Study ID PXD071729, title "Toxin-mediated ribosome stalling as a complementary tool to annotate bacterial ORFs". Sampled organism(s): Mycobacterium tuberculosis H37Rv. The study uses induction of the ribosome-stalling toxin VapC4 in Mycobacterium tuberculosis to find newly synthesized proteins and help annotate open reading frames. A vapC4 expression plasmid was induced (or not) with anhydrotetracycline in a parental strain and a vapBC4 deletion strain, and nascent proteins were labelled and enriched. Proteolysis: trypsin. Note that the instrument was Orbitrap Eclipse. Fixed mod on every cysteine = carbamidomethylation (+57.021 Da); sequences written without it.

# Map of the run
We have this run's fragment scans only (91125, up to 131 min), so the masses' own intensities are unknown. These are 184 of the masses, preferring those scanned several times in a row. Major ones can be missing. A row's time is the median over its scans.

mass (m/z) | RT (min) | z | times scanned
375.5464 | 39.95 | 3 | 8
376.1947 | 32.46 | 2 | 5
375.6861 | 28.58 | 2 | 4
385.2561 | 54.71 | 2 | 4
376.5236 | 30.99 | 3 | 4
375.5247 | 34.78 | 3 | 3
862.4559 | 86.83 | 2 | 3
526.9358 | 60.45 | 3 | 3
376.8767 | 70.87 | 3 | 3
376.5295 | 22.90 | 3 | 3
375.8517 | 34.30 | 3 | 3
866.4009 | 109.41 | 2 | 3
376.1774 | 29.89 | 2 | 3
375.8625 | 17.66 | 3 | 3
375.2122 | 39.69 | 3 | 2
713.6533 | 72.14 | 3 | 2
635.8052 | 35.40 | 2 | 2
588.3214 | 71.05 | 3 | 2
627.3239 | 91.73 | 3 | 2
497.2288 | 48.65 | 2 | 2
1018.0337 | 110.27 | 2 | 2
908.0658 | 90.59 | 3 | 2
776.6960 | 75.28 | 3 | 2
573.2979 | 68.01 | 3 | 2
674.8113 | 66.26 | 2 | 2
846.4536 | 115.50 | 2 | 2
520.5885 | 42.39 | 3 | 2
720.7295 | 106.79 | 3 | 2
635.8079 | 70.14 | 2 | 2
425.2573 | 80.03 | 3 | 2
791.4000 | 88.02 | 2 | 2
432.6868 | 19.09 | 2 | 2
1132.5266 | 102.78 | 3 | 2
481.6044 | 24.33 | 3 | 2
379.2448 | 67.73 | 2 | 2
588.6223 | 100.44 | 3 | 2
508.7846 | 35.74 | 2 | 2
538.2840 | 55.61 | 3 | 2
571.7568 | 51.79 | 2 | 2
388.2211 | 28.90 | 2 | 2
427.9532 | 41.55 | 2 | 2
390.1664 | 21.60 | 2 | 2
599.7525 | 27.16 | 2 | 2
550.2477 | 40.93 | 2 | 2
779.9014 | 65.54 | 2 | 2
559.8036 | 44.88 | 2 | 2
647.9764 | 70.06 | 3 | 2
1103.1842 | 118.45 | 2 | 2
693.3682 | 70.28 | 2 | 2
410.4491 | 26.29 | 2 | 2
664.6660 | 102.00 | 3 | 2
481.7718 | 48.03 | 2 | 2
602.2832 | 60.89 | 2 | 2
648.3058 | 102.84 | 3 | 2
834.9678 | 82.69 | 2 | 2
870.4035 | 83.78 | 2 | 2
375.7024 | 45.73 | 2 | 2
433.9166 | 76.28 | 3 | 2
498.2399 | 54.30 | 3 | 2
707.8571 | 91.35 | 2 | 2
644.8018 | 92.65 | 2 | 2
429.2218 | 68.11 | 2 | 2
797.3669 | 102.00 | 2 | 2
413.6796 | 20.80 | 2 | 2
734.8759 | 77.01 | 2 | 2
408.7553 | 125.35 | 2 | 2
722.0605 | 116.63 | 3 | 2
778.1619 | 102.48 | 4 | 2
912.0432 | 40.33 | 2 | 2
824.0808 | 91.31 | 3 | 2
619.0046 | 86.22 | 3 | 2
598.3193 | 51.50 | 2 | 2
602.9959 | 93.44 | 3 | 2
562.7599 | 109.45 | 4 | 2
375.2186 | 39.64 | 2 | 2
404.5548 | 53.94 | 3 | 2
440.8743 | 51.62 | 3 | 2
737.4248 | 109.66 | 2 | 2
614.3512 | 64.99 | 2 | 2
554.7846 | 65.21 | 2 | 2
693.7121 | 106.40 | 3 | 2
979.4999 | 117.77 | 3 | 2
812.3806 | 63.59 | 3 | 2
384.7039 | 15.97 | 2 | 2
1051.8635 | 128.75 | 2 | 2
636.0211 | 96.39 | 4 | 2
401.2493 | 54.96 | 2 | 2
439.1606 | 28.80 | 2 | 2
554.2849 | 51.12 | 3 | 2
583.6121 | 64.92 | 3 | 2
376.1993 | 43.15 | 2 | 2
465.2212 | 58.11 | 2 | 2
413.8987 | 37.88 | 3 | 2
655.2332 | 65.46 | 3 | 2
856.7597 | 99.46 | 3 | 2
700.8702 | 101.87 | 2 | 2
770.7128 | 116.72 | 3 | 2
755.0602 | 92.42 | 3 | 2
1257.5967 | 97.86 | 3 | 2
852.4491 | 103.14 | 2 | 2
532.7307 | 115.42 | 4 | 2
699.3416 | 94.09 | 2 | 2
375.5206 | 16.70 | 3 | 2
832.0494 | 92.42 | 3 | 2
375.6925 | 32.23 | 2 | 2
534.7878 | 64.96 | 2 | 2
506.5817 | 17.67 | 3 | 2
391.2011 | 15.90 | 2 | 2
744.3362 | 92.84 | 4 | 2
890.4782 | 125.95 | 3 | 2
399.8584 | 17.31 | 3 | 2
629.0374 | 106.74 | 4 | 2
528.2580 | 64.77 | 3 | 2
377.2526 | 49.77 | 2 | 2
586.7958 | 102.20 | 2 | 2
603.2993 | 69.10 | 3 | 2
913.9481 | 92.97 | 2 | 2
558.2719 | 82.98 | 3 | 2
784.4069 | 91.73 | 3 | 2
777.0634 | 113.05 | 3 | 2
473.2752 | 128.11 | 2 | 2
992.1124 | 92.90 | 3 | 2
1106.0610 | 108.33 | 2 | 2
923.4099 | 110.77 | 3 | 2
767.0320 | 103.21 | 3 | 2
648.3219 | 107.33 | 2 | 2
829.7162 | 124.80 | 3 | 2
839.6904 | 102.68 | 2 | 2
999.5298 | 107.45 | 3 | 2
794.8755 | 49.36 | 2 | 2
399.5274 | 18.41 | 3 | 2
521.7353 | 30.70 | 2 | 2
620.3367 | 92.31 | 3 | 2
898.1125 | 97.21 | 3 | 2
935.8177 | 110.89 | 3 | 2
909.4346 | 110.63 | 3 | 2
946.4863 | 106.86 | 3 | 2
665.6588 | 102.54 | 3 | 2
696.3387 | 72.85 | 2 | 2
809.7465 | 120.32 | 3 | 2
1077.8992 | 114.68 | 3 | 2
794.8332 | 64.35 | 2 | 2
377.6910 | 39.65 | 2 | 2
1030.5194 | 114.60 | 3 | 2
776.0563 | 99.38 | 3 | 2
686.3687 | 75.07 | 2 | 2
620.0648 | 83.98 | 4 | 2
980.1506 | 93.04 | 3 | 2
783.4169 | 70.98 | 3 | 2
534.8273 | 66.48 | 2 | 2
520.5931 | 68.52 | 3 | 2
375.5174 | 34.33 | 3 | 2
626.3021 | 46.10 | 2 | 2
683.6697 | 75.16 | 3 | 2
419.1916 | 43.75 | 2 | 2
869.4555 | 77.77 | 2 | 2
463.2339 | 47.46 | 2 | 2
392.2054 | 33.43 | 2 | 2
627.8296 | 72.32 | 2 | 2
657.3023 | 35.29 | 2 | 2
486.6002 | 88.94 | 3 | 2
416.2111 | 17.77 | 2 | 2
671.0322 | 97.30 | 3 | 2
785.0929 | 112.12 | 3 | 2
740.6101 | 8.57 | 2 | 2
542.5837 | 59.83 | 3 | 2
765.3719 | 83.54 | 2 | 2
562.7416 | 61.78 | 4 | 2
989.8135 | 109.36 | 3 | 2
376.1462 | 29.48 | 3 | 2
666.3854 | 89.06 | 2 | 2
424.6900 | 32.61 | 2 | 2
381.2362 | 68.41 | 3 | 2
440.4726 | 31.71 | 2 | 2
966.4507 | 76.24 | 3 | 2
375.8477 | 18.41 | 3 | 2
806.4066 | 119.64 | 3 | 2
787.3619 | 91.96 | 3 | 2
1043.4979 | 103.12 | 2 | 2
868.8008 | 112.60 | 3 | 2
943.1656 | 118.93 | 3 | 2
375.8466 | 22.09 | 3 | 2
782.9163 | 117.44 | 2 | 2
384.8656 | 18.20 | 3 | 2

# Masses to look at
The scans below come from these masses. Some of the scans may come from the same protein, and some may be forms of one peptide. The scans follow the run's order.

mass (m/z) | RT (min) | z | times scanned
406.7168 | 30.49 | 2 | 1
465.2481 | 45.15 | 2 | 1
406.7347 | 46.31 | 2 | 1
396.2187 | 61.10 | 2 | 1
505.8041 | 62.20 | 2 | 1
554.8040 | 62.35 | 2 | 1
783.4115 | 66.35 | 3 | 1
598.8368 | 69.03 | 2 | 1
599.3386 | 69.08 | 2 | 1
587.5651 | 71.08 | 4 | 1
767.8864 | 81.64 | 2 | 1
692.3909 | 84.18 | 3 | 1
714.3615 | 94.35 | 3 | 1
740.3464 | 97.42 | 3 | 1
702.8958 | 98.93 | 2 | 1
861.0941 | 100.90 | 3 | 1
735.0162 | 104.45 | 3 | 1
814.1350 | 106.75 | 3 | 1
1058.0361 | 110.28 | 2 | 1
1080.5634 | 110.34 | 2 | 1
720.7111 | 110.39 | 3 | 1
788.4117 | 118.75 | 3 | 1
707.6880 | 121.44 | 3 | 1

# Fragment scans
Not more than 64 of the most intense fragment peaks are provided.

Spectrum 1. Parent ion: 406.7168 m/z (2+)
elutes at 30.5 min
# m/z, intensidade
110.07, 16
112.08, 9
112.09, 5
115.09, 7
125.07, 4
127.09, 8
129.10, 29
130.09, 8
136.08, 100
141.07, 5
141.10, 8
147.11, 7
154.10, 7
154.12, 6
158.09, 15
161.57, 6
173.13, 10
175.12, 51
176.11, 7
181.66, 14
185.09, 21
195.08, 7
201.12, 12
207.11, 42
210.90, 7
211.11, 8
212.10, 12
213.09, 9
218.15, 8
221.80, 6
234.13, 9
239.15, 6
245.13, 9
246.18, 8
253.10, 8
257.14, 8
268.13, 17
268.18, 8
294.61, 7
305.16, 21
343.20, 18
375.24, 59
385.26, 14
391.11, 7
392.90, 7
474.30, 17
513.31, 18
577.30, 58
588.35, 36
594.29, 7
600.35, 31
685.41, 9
Assignments: 175.12 -> y1, 385.26 -> y3, 513.31 -> y5, 600.35 -> y6, 213.09 -> b2, 158.09 -> y1-17, 195.08 -> b2-18, 185.09 -> a2, 112.09 -> imm. R-17
Hits:
#1 DPSGAPLR, highly likely
Protein: Probable arabinosyltransferase B (embB, P9WNL7)

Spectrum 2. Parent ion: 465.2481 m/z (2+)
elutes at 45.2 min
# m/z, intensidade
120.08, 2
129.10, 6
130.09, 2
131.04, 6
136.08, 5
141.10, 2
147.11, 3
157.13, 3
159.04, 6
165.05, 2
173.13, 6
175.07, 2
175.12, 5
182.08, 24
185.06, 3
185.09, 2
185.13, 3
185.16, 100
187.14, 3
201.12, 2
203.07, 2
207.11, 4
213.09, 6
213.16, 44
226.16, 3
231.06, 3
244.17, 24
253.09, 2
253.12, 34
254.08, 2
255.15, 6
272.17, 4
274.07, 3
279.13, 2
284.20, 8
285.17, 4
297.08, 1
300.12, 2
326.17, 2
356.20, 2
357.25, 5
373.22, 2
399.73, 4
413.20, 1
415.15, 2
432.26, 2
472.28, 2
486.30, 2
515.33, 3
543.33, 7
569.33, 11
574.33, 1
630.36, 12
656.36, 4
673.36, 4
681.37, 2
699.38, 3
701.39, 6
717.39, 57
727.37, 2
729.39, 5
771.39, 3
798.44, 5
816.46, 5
Assignments: 175.12 -> y1, 515.33 -> y5, 630.36 -> y6, 701.39 -> y7, 798.44 -> y8, 399.73 -> y8^2
Hits:
#1 MPADAVAVR, highly likely
Protein: Probable arabinosyltransferase B (embB, P9WNL7)

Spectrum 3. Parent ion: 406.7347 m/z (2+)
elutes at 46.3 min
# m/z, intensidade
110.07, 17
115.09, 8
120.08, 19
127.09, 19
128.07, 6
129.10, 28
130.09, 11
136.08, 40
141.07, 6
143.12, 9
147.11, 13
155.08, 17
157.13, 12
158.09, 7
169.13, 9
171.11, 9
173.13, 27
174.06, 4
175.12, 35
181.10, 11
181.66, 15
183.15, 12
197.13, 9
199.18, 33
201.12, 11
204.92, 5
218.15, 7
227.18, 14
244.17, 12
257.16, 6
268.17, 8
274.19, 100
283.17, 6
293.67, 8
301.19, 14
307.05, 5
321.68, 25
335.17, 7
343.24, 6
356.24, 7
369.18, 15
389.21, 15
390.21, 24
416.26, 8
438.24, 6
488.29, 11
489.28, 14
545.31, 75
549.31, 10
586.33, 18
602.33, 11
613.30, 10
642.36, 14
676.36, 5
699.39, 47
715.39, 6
Assignments: 175.12 -> y1, 274.19 -> y2, 389.21 -> y3, 488.29 -> y4, 545.31 -> y5, 642.36 -> y6, 321.68 -> y6^2, 699.39 -> y7, 171.11 -> b2, 158.09 -> y1-17, 257.16 -> y2-17, 143.12 -> a2, 369.18 -> int(PGVD)
Hits:
#1 LGPGVDVR, almost certain
Protein: Uncharacterized protein (Rv2809, I6YEF3)

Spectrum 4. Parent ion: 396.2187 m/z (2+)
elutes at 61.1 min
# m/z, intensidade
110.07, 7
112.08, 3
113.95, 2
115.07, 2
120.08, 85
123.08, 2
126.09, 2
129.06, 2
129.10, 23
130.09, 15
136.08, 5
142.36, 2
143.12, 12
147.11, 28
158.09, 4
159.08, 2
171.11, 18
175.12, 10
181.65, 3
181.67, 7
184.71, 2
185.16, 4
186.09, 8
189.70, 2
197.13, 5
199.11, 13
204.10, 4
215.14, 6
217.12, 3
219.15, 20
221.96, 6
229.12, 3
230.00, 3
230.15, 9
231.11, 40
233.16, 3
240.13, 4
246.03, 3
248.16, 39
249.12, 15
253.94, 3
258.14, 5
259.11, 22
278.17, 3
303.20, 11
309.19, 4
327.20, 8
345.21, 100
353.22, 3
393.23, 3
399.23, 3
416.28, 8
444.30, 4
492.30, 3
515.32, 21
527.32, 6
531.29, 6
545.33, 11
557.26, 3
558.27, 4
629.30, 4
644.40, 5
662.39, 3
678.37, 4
Assignments: 147.11 -> y1, 248.16 -> y2, 345.21 -> y3, 515.32 -> y5, 662.39 -> y6, 129.10 -> y1-18, 130.09 -> y1-17, 230.15 -> y2-18, 327.20 -> y3-18, 259.11 -> b2-18, 249.12 -> a2, 143.12 -> int(GL-28), 171.11 -> int(GL), 199.11 -> int(PT), 120.08 -> imm. F
Hits:
#1 EFGLPTK, highly likely
Protein: Diacylglycerol kinase (dagK, P9WP29)

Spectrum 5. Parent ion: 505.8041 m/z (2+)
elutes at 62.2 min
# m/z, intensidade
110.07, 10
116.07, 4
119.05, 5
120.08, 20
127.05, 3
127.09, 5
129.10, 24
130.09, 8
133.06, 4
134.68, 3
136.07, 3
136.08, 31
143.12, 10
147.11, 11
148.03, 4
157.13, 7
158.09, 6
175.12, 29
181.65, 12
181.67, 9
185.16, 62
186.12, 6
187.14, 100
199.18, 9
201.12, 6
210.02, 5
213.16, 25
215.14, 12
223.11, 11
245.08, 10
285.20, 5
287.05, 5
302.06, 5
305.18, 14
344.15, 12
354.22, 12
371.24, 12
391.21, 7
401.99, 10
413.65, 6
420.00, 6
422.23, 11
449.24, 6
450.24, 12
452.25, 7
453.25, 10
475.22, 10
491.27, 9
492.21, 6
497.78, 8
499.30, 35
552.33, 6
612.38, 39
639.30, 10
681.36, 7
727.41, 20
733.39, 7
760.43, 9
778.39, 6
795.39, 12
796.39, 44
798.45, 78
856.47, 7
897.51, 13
Assignments: 175.12 -> y1, 371.24 -> y3, 499.30 -> y5, 612.38 -> y6, 727.41 -> y7, 798.45 -> y8, 897.51 -> y9, 213.16 -> b2, 158.09 -> y1-17, 354.22 -> y3-17, 391.21 -> y8-17^2, 185.16 -> a2
Hits:
#1 IVADLGAPVR, almost certain
Protein: Uncharacterized protein Rv0897c (Rv0897c, P9WKP7)

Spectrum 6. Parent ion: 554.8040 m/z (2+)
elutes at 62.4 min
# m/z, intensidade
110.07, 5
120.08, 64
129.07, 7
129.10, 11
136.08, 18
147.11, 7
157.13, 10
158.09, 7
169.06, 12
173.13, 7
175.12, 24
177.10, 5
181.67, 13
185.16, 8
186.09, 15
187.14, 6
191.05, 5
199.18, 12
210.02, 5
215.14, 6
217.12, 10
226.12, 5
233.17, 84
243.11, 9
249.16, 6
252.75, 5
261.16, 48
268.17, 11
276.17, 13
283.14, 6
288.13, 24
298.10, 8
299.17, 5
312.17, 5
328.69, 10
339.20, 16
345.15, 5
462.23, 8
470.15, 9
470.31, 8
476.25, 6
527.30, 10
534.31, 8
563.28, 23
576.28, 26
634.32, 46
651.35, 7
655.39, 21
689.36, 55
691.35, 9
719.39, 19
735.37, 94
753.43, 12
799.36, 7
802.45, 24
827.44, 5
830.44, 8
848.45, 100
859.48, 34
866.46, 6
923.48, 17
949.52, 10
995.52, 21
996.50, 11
Assignments: 175.12 -> y1, 276.17 -> y2, 563.28 -> y5, 634.32 -> y6, 735.37 -> y7, 848.45 -> y8, 995.52 -> y9, 261.16 -> b2, 158.09 -> y1-17, 830.44 -> y8-18, 233.17 -> a2, 187.14 -> int(LT-28), 215.14 -> int(LT), 120.08 -> imm. F
Hits:
#1 IFLTASAETR, almost certain
Protein: Cytidylate kinase (cmk, P9WPA9)
Likely co-fragmented peptide: GQGFGQVLM[Oxidation]R, charge 2, m/z 554.78; its peaks: 186.09 -> b2, 243.11 -> b3, 534.31 -> y4, 719.39 -> y6, 866.46 -> y7, 923.48 -> y8

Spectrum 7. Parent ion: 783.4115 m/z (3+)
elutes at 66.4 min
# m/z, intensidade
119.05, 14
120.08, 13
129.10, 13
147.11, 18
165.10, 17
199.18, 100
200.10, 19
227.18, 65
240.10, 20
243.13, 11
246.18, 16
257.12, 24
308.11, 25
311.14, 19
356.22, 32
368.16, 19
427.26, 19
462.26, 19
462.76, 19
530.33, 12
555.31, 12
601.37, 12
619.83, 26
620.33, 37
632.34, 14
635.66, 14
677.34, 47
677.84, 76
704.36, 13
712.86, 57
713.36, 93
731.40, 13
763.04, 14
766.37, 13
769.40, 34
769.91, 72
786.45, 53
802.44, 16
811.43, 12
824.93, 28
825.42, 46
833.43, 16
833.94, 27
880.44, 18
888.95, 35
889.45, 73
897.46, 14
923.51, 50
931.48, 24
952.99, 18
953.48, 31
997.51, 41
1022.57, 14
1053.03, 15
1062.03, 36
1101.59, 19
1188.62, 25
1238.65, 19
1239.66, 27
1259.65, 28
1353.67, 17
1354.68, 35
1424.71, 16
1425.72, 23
Assignments: 147.11 -> y1, 246.18 -> y2, 530.33 -> y6, 601.37 -> y7, 786.45 -> y9, 923.51 -> y10, 462.26 -> y10^2, 1022.57 -> y11, 1238.65 -> y13, 619.83 -> y13^2, 1353.67 -> y14, 677.34 -> y14^2, 1424.71 -> y15, 712.86 -> y15^2, 769.40 -> y16^2, 833.43 -> y17^2, 897.46 -> y18^2, 227.18 -> b2, 356.22 -> b3, 427.26 -> b4, 555.31 -> b5, 811.43 -> b7, 1425.72 -> b13, 129.10 -> y1-18, 824.93 -> y17-17^2, 888.95 -> y18-17^2, 1053.03 -> y21-17^2, 199.18 -> a2, 200.10 -> int(AQ), 243.13 -> int(LE), 257.12 -> int(QQ), 462.76 -> y10^2 iso1, 620.33 -> y13^2 iso1, 677.84 -> y14^2 iso1, 713.36 -> y15^2 iso1, 825.42 -> y17-17^2 iso1, 833.94 -> y17^2 iso1, 889.45 -> y18-17^2 iso1, 1239.66 -> y13 iso1
Hits:
#1 LLEAQQQLAN[Deamidated]SEVHGQAGGGLVK, almost certain
Protein: Nucleoid-associated protein Rv3716c (Rv3716c, P9WNR9)

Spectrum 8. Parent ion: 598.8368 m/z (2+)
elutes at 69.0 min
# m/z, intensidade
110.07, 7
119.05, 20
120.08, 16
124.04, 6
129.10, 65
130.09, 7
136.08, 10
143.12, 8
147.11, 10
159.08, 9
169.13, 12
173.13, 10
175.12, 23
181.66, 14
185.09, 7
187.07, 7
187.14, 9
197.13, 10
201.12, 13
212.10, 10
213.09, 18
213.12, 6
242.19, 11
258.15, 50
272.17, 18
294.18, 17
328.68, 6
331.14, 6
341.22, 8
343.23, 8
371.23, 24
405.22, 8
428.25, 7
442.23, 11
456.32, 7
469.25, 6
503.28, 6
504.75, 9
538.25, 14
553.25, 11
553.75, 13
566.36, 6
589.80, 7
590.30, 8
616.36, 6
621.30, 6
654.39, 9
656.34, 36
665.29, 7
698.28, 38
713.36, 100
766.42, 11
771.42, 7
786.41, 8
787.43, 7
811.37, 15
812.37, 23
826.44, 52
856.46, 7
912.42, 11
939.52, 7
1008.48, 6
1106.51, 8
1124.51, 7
Assignments: 175.12 -> y1, 272.17 -> y2, 656.34 -> y6, 713.36 -> y7, 826.44 -> y8, 939.52 -> y9, 258.15 -> b3, 371.23 -> b4, 343.23 -> a4
Hits:
#1 SGLLIGPTGEPR, almost certain
Protein: Uncharacterized protein Rv0897c (Rv0897c, P9WKP7)

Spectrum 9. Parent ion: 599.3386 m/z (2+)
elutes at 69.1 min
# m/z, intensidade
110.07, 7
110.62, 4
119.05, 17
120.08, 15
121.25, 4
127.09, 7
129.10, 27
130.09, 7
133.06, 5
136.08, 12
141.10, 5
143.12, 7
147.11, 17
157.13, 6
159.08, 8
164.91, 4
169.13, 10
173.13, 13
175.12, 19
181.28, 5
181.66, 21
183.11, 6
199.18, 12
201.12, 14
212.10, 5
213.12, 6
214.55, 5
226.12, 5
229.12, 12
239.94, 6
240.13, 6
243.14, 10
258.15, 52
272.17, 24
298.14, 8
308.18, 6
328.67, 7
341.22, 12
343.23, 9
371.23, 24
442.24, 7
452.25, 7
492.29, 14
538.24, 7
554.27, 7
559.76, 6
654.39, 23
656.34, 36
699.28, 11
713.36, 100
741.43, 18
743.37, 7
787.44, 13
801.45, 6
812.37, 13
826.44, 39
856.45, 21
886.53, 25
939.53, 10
Assignments: 175.12 -> y1, 272.17 -> y2, 656.34 -> y6, 328.67 -> y6^2, 713.36 -> y7, 826.44 -> y8, 939.53 -> y9, 258.15 -> b3, 371.23 -> b4, 240.13 -> b3-18, 343.23 -> a4
Hits:
#1 SGLLIGPTGEPR selected as M+1, almost certain
Protein: Uncharacterized protein Rv0897c (Rv0897c, P9WKP7)

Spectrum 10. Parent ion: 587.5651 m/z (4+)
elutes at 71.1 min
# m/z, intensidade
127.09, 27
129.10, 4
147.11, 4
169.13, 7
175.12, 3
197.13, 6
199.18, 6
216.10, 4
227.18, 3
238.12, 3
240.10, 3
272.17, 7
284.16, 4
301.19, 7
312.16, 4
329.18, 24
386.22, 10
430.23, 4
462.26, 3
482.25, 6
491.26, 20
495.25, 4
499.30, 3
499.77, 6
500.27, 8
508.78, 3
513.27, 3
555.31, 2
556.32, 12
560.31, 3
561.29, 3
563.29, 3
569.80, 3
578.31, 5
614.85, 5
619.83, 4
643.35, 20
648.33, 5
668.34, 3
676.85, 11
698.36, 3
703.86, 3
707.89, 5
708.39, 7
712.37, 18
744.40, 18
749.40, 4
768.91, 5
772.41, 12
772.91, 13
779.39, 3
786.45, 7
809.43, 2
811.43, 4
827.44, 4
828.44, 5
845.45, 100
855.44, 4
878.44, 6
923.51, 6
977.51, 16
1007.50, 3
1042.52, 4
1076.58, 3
Compared with scan 7, the neutral mass is about 0.98 Da lighter. Shared peaks include that scan's b2, b5, b7, y1, y9, y10, y10^2 and y13^2. Shifted by that mass, divided by the ion's charge: that scan's y14^2 to 676.85, y15^2 to 712.37, y16^2 to 768.91.
Assignments: 147.11 -> y1, 301.19 -> y7^2, 786.45 -> y9, 923.51 -> y10, 462.26 -> y10^2, 619.83 -> y13^2, 676.85 -> y14^2, 712.37 -> y15^2, 768.91 -> y16^2, 227.18 -> b2, 555.31 -> b5, 811.43 -> b7, 129.10 -> y1-18, 668.34 -> y14-17^2, 703.86 -> y15-17^2, 1042.52 -> b21-18^2, 199.18 -> a2
Hits:
#1 LLEAQQQLANSEVHGQAGGGLVK, highly likely
Protein: Nucleoid-associated protein Rv3716c (Rv3716c, P9WNR9)

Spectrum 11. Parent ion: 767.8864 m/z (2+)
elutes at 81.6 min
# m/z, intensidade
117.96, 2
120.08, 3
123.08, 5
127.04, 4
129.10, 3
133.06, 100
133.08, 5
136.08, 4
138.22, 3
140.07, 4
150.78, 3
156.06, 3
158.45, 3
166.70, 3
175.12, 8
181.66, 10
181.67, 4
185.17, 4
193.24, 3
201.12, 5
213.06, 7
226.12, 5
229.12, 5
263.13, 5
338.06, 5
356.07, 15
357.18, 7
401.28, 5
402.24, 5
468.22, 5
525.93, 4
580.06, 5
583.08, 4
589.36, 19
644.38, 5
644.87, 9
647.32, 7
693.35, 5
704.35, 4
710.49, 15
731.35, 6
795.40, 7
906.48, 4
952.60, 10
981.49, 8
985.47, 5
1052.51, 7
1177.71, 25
Assignments: 175.12 -> y1, 402.24 -> y3, 795.40 -> y6, 981.49 -> y7, 1052.51 -> y8, 136.08 -> imm. Y
Hits:
#1 IGPSQAWYTENLR, highly likely
Protein: Probable arabinosyltransferase B (embB, P9WNL7)
Likely co-fragmented peptide: VEQPQNQPVLLLR, charge 2, m/z 767.44; its peaks: 229.12 -> b2, 357.18 -> b3, 710.49 -> y6, 952.60 -> y8, 1177.71 -> y10

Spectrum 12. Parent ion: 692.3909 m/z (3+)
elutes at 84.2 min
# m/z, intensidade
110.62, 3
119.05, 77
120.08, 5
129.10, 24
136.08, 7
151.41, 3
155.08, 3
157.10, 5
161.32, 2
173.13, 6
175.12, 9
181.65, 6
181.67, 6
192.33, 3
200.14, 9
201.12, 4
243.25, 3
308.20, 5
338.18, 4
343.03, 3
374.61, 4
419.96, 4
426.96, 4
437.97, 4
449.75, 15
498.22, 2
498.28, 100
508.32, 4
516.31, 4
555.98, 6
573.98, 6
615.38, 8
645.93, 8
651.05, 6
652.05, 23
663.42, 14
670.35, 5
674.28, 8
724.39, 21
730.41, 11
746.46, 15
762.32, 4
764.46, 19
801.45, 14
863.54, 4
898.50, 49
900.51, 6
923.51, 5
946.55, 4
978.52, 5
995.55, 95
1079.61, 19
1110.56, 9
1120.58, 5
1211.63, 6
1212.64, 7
Assignments: no ion series assigned
Hits: unidentified
A peptide near this m/z would explain some peaks: GVAKPPITVTDPPADVVIER, charge 3, m/z 692.06; its peaks: 157.10 -> b2, 175.12 -> y1, 516.31 -> y4, 615.38 -> y5, 663.42 -> b7, 730.41 -> y6, 764.46 -> b8, 801.45 -> y7, 863.54 -> b9, 898.50 -> y8, 995.55 -> y9, 1079.61 -> b11, 1211.63 -> y11

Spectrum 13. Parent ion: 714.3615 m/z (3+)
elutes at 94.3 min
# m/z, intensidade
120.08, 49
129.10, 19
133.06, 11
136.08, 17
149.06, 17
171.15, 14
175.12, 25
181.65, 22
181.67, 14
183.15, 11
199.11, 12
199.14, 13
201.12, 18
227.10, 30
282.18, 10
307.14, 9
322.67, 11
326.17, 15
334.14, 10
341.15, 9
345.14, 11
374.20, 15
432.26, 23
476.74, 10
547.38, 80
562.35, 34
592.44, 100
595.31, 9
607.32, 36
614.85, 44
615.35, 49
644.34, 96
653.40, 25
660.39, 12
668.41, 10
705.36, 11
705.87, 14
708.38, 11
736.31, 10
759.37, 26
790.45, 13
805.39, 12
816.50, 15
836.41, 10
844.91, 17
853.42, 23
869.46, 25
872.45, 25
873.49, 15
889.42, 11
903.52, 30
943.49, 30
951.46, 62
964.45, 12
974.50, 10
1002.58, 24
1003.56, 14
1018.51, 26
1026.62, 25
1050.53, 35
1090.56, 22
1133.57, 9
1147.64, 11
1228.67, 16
Assignments: 175.12 -> y1, 432.26 -> y4, 644.34 -> y6, 322.67 -> y6^2, 759.37 -> y7, 872.45 -> y8, 943.49 -> y9, 1090.56 -> y10, 595.31 -> y11^2, 607.32 -> b6, 708.38 -> b7, 951.46 -> b10, 1050.53 -> b11, 374.20 -> b8-18^2, 326.17 -> int(LDP), 345.14 -> int(TGAD), 120.08 -> imm. F
Hits:
#1 HGAEIVTGADVFALDPDGTVR selected as M+1, almost certain
Protein: Uncharacterized protein Rv0897c (Rv0897c, P9WKP7)

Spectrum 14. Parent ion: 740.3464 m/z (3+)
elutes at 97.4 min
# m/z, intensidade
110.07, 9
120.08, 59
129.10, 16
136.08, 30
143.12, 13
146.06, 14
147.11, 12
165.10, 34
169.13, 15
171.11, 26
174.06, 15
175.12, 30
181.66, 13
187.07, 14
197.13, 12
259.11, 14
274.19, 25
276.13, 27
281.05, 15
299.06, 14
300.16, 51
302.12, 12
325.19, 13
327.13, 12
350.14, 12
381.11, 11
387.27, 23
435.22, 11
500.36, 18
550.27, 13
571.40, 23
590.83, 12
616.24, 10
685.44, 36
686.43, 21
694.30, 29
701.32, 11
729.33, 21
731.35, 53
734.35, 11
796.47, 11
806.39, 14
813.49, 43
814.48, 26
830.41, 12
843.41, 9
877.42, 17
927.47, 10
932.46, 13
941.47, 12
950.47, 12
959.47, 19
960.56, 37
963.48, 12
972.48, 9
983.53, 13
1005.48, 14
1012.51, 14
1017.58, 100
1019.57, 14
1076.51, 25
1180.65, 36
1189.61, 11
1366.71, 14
Assignments: 147.11 -> y1, 550.27 -> y4, 806.39 -> y6, 877.42 -> y7, 1005.48 -> y8, 1076.51 -> y9, 1189.61 -> y10, 959.47 -> y18^2, 174.06 -> b1, 302.12 -> b2, 129.10 -> y1-18, 927.47 -> y18-64^2, 146.06 -> a1, 734.35 -> prec-18^3
Hits:
#1 [Acetyl]-MQPGGDMSALLAQAQQM[Oxidation]QQK, highly likely
Protein: Nucleoid-associated protein Rv3716c (Rv3716c, P9WNR9)
Likely co-fragmented peptide: LGEYGFQNALIVR, charge 2, m/z 740.40; its peaks: 171.11 -> b2, 175.12 -> y1, 274.19 -> y2, 300.16 -> b3, 387.27 -> y3, 500.36 -> y4, 571.40 -> y5, 685.44 -> y6, 813.49 -> y7, 960.56 -> y8, 1017.58 -> y9, 1180.65 -> y10, 1366.71 -> y12

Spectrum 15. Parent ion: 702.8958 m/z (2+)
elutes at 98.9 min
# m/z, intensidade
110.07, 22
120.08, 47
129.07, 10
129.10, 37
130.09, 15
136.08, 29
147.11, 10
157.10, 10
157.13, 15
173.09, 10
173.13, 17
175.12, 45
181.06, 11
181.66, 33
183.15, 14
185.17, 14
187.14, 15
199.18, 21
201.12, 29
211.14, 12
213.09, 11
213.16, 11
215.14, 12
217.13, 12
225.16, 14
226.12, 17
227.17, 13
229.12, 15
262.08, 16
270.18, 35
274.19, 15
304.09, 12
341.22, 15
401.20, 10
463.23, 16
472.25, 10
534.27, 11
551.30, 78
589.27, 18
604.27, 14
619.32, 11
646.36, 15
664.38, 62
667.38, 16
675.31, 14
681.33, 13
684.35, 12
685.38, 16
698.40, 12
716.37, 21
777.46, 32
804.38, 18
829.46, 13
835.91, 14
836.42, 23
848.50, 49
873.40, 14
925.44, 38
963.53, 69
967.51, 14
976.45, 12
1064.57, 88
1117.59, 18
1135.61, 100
Assignments: 175.12 -> y1, 551.30 -> y5, 664.38 -> y6, 777.46 -> y7, 848.50 -> y8, 963.53 -> y9, 1064.57 -> y10, 1135.61 -> y11, 157.10 -> b2, 270.18 -> b3, 341.22 -> b4, 534.27 -> y5-17, 646.36 -> y6-18, 1117.59 -> y11-18, 129.10 -> a2, 173.09 -> int(AT), 185.17 -> int(VI-28), 199.18 -> int(LI-28), 213.16 -> int(VI), 227.17 -> int(LI), 120.08 -> imm. F
Hits:
#1 GVIATDALIGTFAR, almost certain
Protein: Uncharacterized protein Rv0897c (Rv0897c, P9WKP7)

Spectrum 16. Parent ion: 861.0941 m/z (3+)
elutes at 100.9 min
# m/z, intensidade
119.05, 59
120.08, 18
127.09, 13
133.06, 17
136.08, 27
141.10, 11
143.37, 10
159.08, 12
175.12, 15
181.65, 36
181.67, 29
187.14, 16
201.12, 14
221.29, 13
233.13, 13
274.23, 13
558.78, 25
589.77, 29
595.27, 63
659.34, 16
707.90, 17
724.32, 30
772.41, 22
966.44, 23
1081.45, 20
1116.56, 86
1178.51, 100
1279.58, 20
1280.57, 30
Assignments: 175.12 -> y1, 595.27 -> y4, 724.32 -> y5, 966.44 -> y7, 1081.45 -> y8, 1178.51 -> y9, 589.77 -> y9^2, 1279.58 -> y10, 659.34 -> b7, 772.41 -> b8, 201.12 -> int(VT), 136.08 -> imm. Y, 1280.57 -> y10 iso1
Hits:
#1 GKDSGITLGPYLVTPDELEPYCR selected as M+1, highly likely
Protein: Possible bifunctional enzyme: 2-hydroxyhepta-2,4-diene-1,7-dioate isomerase (HHDD isomerase) + cyclase/dehydrase (Rv0939, O86346)

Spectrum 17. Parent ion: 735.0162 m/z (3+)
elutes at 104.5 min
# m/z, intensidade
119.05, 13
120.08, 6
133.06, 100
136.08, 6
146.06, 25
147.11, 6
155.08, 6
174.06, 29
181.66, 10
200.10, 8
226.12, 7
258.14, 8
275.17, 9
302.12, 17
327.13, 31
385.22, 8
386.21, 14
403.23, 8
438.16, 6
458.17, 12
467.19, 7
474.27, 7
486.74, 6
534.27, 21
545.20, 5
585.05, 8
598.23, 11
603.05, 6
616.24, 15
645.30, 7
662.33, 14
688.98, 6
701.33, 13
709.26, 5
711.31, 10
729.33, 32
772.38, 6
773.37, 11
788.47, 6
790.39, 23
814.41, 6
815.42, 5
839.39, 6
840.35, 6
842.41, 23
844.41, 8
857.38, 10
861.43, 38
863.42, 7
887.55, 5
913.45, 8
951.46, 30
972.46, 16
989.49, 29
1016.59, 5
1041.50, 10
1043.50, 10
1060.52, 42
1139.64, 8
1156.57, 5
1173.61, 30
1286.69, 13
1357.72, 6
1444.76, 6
Relative to scan 14, this peptide measures about 15.99 Da lighter. Shared peaks include that scan's b1, b2 and y1. Moved by the same mass: scan 14's y4 to 534.27, y6 to 790.39, y7 to 861.43, y8 to 989.49, y9 to 1060.52.
Assignments: 147.11 -> y1, 275.17 -> y2, 403.23 -> y3, 534.27 -> y4, 662.33 -> y5, 790.39 -> y6, 861.43 -> y7, 989.49 -> y8, 1060.52 -> y9, 1173.61 -> y10, 1286.69 -> y11, 1357.72 -> y12, 1444.76 -> y13, 951.46 -> y18^2, 174.06 -> b1, 302.12 -> b2, 258.14 -> y2-17, 385.22 -> y3-18, 386.21 -> y3-17, 645.30 -> y5-17, 773.37 -> y6-17, 972.46 -> y8-17, 486.74 -> y8-17^2, 1043.50 -> y9-17, 1156.57 -> y10-17, 146.06 -> a1, 155.08 -> int(PG), 200.10 -> int(AQ), 226.12 -> int(QP), 327.13 -> int(PGGD), 458.17 -> int(PGGDM), 545.20 -> int(PGGDMS)
Hits:
#1 [Acetyl]-MQPGGDMSALLAQAQQMQQK, almost certain
Protein: Nucleoid-associated protein Rv3716c (Rv3716c, P9WNR9)

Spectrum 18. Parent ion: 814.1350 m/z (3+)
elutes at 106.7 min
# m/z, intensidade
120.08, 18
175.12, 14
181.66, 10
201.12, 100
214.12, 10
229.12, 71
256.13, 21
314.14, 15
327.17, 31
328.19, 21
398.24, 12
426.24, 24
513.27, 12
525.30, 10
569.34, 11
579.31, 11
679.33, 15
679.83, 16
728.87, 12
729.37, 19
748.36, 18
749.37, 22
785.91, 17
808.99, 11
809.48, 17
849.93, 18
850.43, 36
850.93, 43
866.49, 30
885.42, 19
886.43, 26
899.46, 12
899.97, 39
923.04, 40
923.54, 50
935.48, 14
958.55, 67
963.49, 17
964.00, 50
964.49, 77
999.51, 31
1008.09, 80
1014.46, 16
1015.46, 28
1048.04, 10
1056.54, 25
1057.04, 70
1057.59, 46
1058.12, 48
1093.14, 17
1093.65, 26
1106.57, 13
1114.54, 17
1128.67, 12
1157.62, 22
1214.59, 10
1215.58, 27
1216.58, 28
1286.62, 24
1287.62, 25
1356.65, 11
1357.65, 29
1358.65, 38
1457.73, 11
Assignments: 175.12 -> y1, 569.34 -> y5, 808.99 -> y15^2, 866.49 -> y16^2, 923.04 -> y17^2, 958.55 -> y18^2, 1008.09 -> y19^2, 1093.14 -> y21^2, 1128.67 -> y22^2, 256.13 -> b3, 327.17 -> b4, 426.24 -> b5, 525.30 -> b6, 935.48 -> b10-18, 398.24 -> a5, 923.54 -> y17^2 iso1, 1093.65 -> y21^2 iso1
Hits:
#1 SPAAVVALDEVTLAAPIPRPPSIR, highly likely
Protein: Possible bifunctional enzyme: 2-hydroxyhepta-2,4-diene-1,7-dioate isomerase (HHDD isomerase) + cyclase/dehydrase (Rv0939, O86346)
Likely co-fragmented peptide: DLVNAGAVELVAATVEHGASSEAAR, charge 3, m/z 813.08; its peaks: 229.12 -> b2, 328.19 -> b3, 748.36 -> y8, 885.42 -> y9, 1014.46 -> y10, 1356.65 -> y14

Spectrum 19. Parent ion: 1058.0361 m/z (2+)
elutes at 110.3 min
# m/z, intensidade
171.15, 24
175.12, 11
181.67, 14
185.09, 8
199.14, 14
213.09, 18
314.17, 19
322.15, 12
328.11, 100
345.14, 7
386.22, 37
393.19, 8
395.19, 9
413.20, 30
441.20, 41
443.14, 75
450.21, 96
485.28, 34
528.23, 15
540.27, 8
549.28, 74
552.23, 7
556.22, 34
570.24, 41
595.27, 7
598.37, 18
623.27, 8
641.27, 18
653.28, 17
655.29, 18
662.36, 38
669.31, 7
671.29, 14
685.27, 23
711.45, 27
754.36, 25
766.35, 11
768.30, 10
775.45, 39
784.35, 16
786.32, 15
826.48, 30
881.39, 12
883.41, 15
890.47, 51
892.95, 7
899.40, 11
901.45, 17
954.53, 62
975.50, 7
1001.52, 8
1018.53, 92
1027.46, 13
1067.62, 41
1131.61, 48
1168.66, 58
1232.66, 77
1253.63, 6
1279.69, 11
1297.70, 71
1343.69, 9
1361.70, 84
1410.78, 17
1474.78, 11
Assignments: 175.12 -> y1, 322.15 -> y2, 393.19 -> y3, 450.21 -> y4, 549.28 -> y5, 662.36 -> y6, 775.45 -> y7, 890.47 -> y8, 1018.53 -> y9, 1131.61 -> y10, 1232.66 -> y11, 1361.70 -> y12, 1474.78 -> y13, 901.45 -> y16^2, 199.14 -> b2, 314.17 -> b3, 641.27 -> b6, 754.36 -> b7, 883.41 -> b8, 386.22 -> y4-64, 485.28 -> y5-64, 598.37 -> y6-64, 711.45 -> y7-64, 826.48 -> y8-64, 954.53 -> y9-64, 1001.52 -> y9-17, 1067.62 -> y10-64, 1168.66 -> y11-64, 1297.70 -> y12-64, 1343.69 -> y12-18, 892.95 -> y16-17^2, 623.27 -> b6-18, 171.15 -> a2, 185.09 -> int(DP-28), 213.09 -> int(DP), 328.11 -> int(DPD), 441.20 -> int(PDDI), 443.14 -> int(DPDD), 570.24 -> int(PDDIE), 671.29 -> int(PDDIET)
Hits:
#1 VVDPDDIETLQDLIVGAM[Oxidation]R, almost certain
Protein: Nucleoid-associated protein Rv3716c (Rv3716c, P9WNR9)

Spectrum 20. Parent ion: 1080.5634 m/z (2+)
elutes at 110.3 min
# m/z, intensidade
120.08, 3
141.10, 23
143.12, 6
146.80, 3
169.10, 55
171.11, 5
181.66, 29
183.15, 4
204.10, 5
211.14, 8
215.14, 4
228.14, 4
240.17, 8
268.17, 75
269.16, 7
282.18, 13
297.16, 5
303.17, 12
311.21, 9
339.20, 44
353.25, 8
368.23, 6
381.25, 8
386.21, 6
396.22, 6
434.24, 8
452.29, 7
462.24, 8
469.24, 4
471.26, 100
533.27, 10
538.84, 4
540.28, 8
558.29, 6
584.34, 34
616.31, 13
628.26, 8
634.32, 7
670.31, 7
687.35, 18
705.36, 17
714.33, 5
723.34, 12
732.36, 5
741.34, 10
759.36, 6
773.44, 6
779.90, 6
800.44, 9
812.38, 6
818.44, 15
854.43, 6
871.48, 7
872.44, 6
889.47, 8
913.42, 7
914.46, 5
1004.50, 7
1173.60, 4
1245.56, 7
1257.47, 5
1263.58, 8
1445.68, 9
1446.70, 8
Assignments: 204.10 -> y3, 303.17 -> y4, 471.26 -> y6, 584.34 -> y7, 462.24 -> b5, 533.27 -> b6, 634.32 -> b7, 705.36 -> b8, 818.44 -> b9, 889.47 -> b10, 1004.50 -> b11, 1263.58 -> b14, 616.31 -> b7-18, 687.35 -> b8-18, 800.44 -> b9-18, 871.48 -> b10-18, 1245.56 -> b14-18, 1445.68 -> b16-18, 434.24 -> a5, 228.14 -> int(GGL), 268.17 -> int(PAV), 282.18 -> int(LPA), 339.20 -> int(PAVA), 381.25 -> int(LPAV), 396.22 -> int(PAVAG), 120.08 -> imm. F
Hits:
#1 FSGGLATAIADGDSVTILPAVAGG, almost certain
Protein: Sulfur carrier protein CysO (cysO, P9WP33)

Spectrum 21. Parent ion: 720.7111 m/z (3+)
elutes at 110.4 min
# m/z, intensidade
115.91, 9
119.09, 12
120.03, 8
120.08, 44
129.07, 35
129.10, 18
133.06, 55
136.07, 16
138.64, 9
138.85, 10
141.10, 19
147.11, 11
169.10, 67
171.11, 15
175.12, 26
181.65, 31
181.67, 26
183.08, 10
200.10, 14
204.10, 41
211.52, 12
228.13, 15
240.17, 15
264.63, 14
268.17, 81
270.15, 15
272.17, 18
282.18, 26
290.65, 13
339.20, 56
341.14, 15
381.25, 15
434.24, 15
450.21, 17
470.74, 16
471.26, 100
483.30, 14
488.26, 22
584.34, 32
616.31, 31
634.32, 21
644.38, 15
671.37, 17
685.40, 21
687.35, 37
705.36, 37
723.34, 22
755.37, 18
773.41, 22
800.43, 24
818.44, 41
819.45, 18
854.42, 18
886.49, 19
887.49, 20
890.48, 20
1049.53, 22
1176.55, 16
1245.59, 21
The same neutral mass as scan 20, at another charge and at about the same time. The peaks in common include that scan's b7, b8, b9, y3, y6 and y7.
Assignments: 133.06 -> y2, 204.10 -> y3, 471.26 -> y6, 584.34 -> y7, 634.32 -> b7, 705.36 -> b8, 818.44 -> b9, 1176.55 -> b13, 616.31 -> b7-18, 687.35 -> b8-18, 800.43 -> b9-18, 1245.59 -> b14-18, 228.13 -> int(GGL), 268.17 -> int(PAV), 282.18 -> int(LPA), 339.20 -> int(PAVA), 381.25 -> int(LPAV), 120.08 -> imm. F
Hits:
#1 FSGGLATAIADGDSVTILPAVAGG, highly likely
Protein: Sulfur carrier protein CysO (cysO, P9WP33)

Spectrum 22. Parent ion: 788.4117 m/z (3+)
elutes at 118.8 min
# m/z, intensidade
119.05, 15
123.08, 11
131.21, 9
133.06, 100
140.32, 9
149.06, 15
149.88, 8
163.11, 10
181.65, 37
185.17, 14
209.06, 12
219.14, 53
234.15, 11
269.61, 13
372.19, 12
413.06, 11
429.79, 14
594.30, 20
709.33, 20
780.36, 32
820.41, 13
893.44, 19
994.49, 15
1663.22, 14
Assignments: 594.30 -> y5, 709.33 -> y6, 780.36 -> y7, 893.44 -> y8, 994.49 -> y9, 185.17 -> a2
Hits:
#1 LVLDGTEEIVADLTLADFGNTR selected as M+1, about even
Protein: Diacylglycerol kinase (dagK, P9WP29), if the peptide is right

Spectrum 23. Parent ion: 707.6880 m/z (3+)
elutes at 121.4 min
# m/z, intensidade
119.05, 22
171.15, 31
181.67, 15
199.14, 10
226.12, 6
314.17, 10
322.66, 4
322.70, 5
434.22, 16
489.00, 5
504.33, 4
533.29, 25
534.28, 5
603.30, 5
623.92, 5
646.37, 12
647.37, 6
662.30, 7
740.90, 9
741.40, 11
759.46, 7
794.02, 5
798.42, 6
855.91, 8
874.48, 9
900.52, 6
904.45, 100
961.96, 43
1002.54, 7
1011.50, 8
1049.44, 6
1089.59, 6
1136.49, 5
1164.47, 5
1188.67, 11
Relative to scan 19, the neutral mass is about 5.98 Da heavier. Recurring here: scan 19's b2 and b3. Shifted by that mass, divided by the ion's charge: scan 19's y16^2 to 904.45.
Assignments: 434.22 -> y4, 533.29 -> y5, 646.37 -> y6, 759.46 -> y7, 874.48 -> y8, 1002.54 -> y9, 740.90 -> y13^2, 798.42 -> y14^2, 855.91 -> y15^2, 904.45 -> y16^2, 603.30 -> y16^3, 961.96 -> y17^2, 1011.50 -> y18^2, 199.14 -> b2, 314.17 -> b3, 171.15 -> a2, 741.40 -> y13^2 iso1
Hits:
#1 VVDPDDIETLQDLIVGAMR + a sodium ion in place of a proton (+21.982 Da) (site open), highly likely
Protein: Nucleoid-associated protein Rv3716c (Rv3716c, P9WNR9)

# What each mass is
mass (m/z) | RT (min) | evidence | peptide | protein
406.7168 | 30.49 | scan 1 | DPSGAPLR | embB
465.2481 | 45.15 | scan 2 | MPADAVAVR | embB
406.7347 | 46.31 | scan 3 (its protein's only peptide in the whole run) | LGPGVDVR | Uncharacterized protein (I6YEF3) (rests on one peptide)
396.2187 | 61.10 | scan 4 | EFGLPTK | dagK
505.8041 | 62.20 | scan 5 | IVADLGAPVR | Rv0897c
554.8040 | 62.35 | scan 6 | IFLTASAETR | cmk
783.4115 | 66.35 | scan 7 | LLEAQQQLAN[Deamidated]SEVHGQAGGGLVK | Rv3716c
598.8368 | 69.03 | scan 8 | SGLLIGPTGEPR | Rv0897c
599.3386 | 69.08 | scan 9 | SGLLIGPTGEPR selected as M+1 | Rv0897c
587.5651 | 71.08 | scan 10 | LLEAQQQLANSEVHGQAGGGLVK | Rv3716c
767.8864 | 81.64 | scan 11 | IGPSQAWYTENLR | embB
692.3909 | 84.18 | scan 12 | not assigned | -
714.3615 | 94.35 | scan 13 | HGAEIVTGADVFALDPDGTVR selected as M+1 | Rv0897c
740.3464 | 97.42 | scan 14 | [Acetyl]-MQPGGDMSALLAQAQQM[Oxidation]QQK | Rv3716c
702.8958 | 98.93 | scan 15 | GVIATDALIGTFAR | Rv0897c
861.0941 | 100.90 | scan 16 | GKDSGITLGPYLVTPDELEPYCR selected as M+1 | Possible bifunctional enzyme: 2-hydroxyhepta-2,4-diene-1,7-dioate isomerase (HHDD isomerase) + cyclase/dehydrase (O86346)
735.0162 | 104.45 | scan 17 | [Acetyl]-MQPGGDMSALLAQAQQMQQK | Rv3716c
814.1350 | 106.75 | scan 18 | SPAAVVALDEVTLAAPIPRPPSIR | Possible bifunctional enzyme: 2-hydroxyhepta-2,4-diene-1,7-dioate isomerase (HHDD isomerase) + cyclase/dehydrase (O86346)
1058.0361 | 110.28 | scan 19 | VVDPDDIETLQDLIVGAM[Oxidation]R | Rv3716c
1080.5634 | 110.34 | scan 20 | FSGGLATAIADGDSVTILPAVAGG | cysO
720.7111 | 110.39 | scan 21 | FSGGLATAIADGDSVTILPAVAGG | cysO
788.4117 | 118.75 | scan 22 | LVLDGTEEIVADLTLADFGNTR selected as M+1 (uncertain) | dagK, if the peptide is right
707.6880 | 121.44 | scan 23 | VVDPDDIETLQDLIVGAMR with a sodium ion in place of a proton (+21.982 Da) (unlocalised) | Rv3716c

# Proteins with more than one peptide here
- Scans 1, 2 and 11: 3 peptides of Probable arabinosyltransferase B (embB, P9WNL7). These scans cover residues 166-173, 512-524 and 939-947 of its 1098 residues.
- Scans 5, 8, 9, 13 and 15: 4 peptides of Uncharacterized protein Rv0897c (Rv0897c, P9WKP7). These scans cover residues 73-82, 101-112, 195-208 and 253-273 of its 535 residues.
- Scans 7, 10, 14, 17, 19 and 23: 3 peptides of Nucleoid-associated protein Rv3716c (Rv3716c, P9WNR9). These scans cover residues 1-43 and 61-79 of its 133 residues.
- Scans 16 and 18: 2 peptides of Possible bifunctional enzyme: 2-hydroxyhepta-2,4-diene-1,7-dioate isomerase (HHDD isomerase) + cyclase/dehydrase (Rv0939, O86346). These scans cover residues 52-75 and 185-207 of its 644 residues.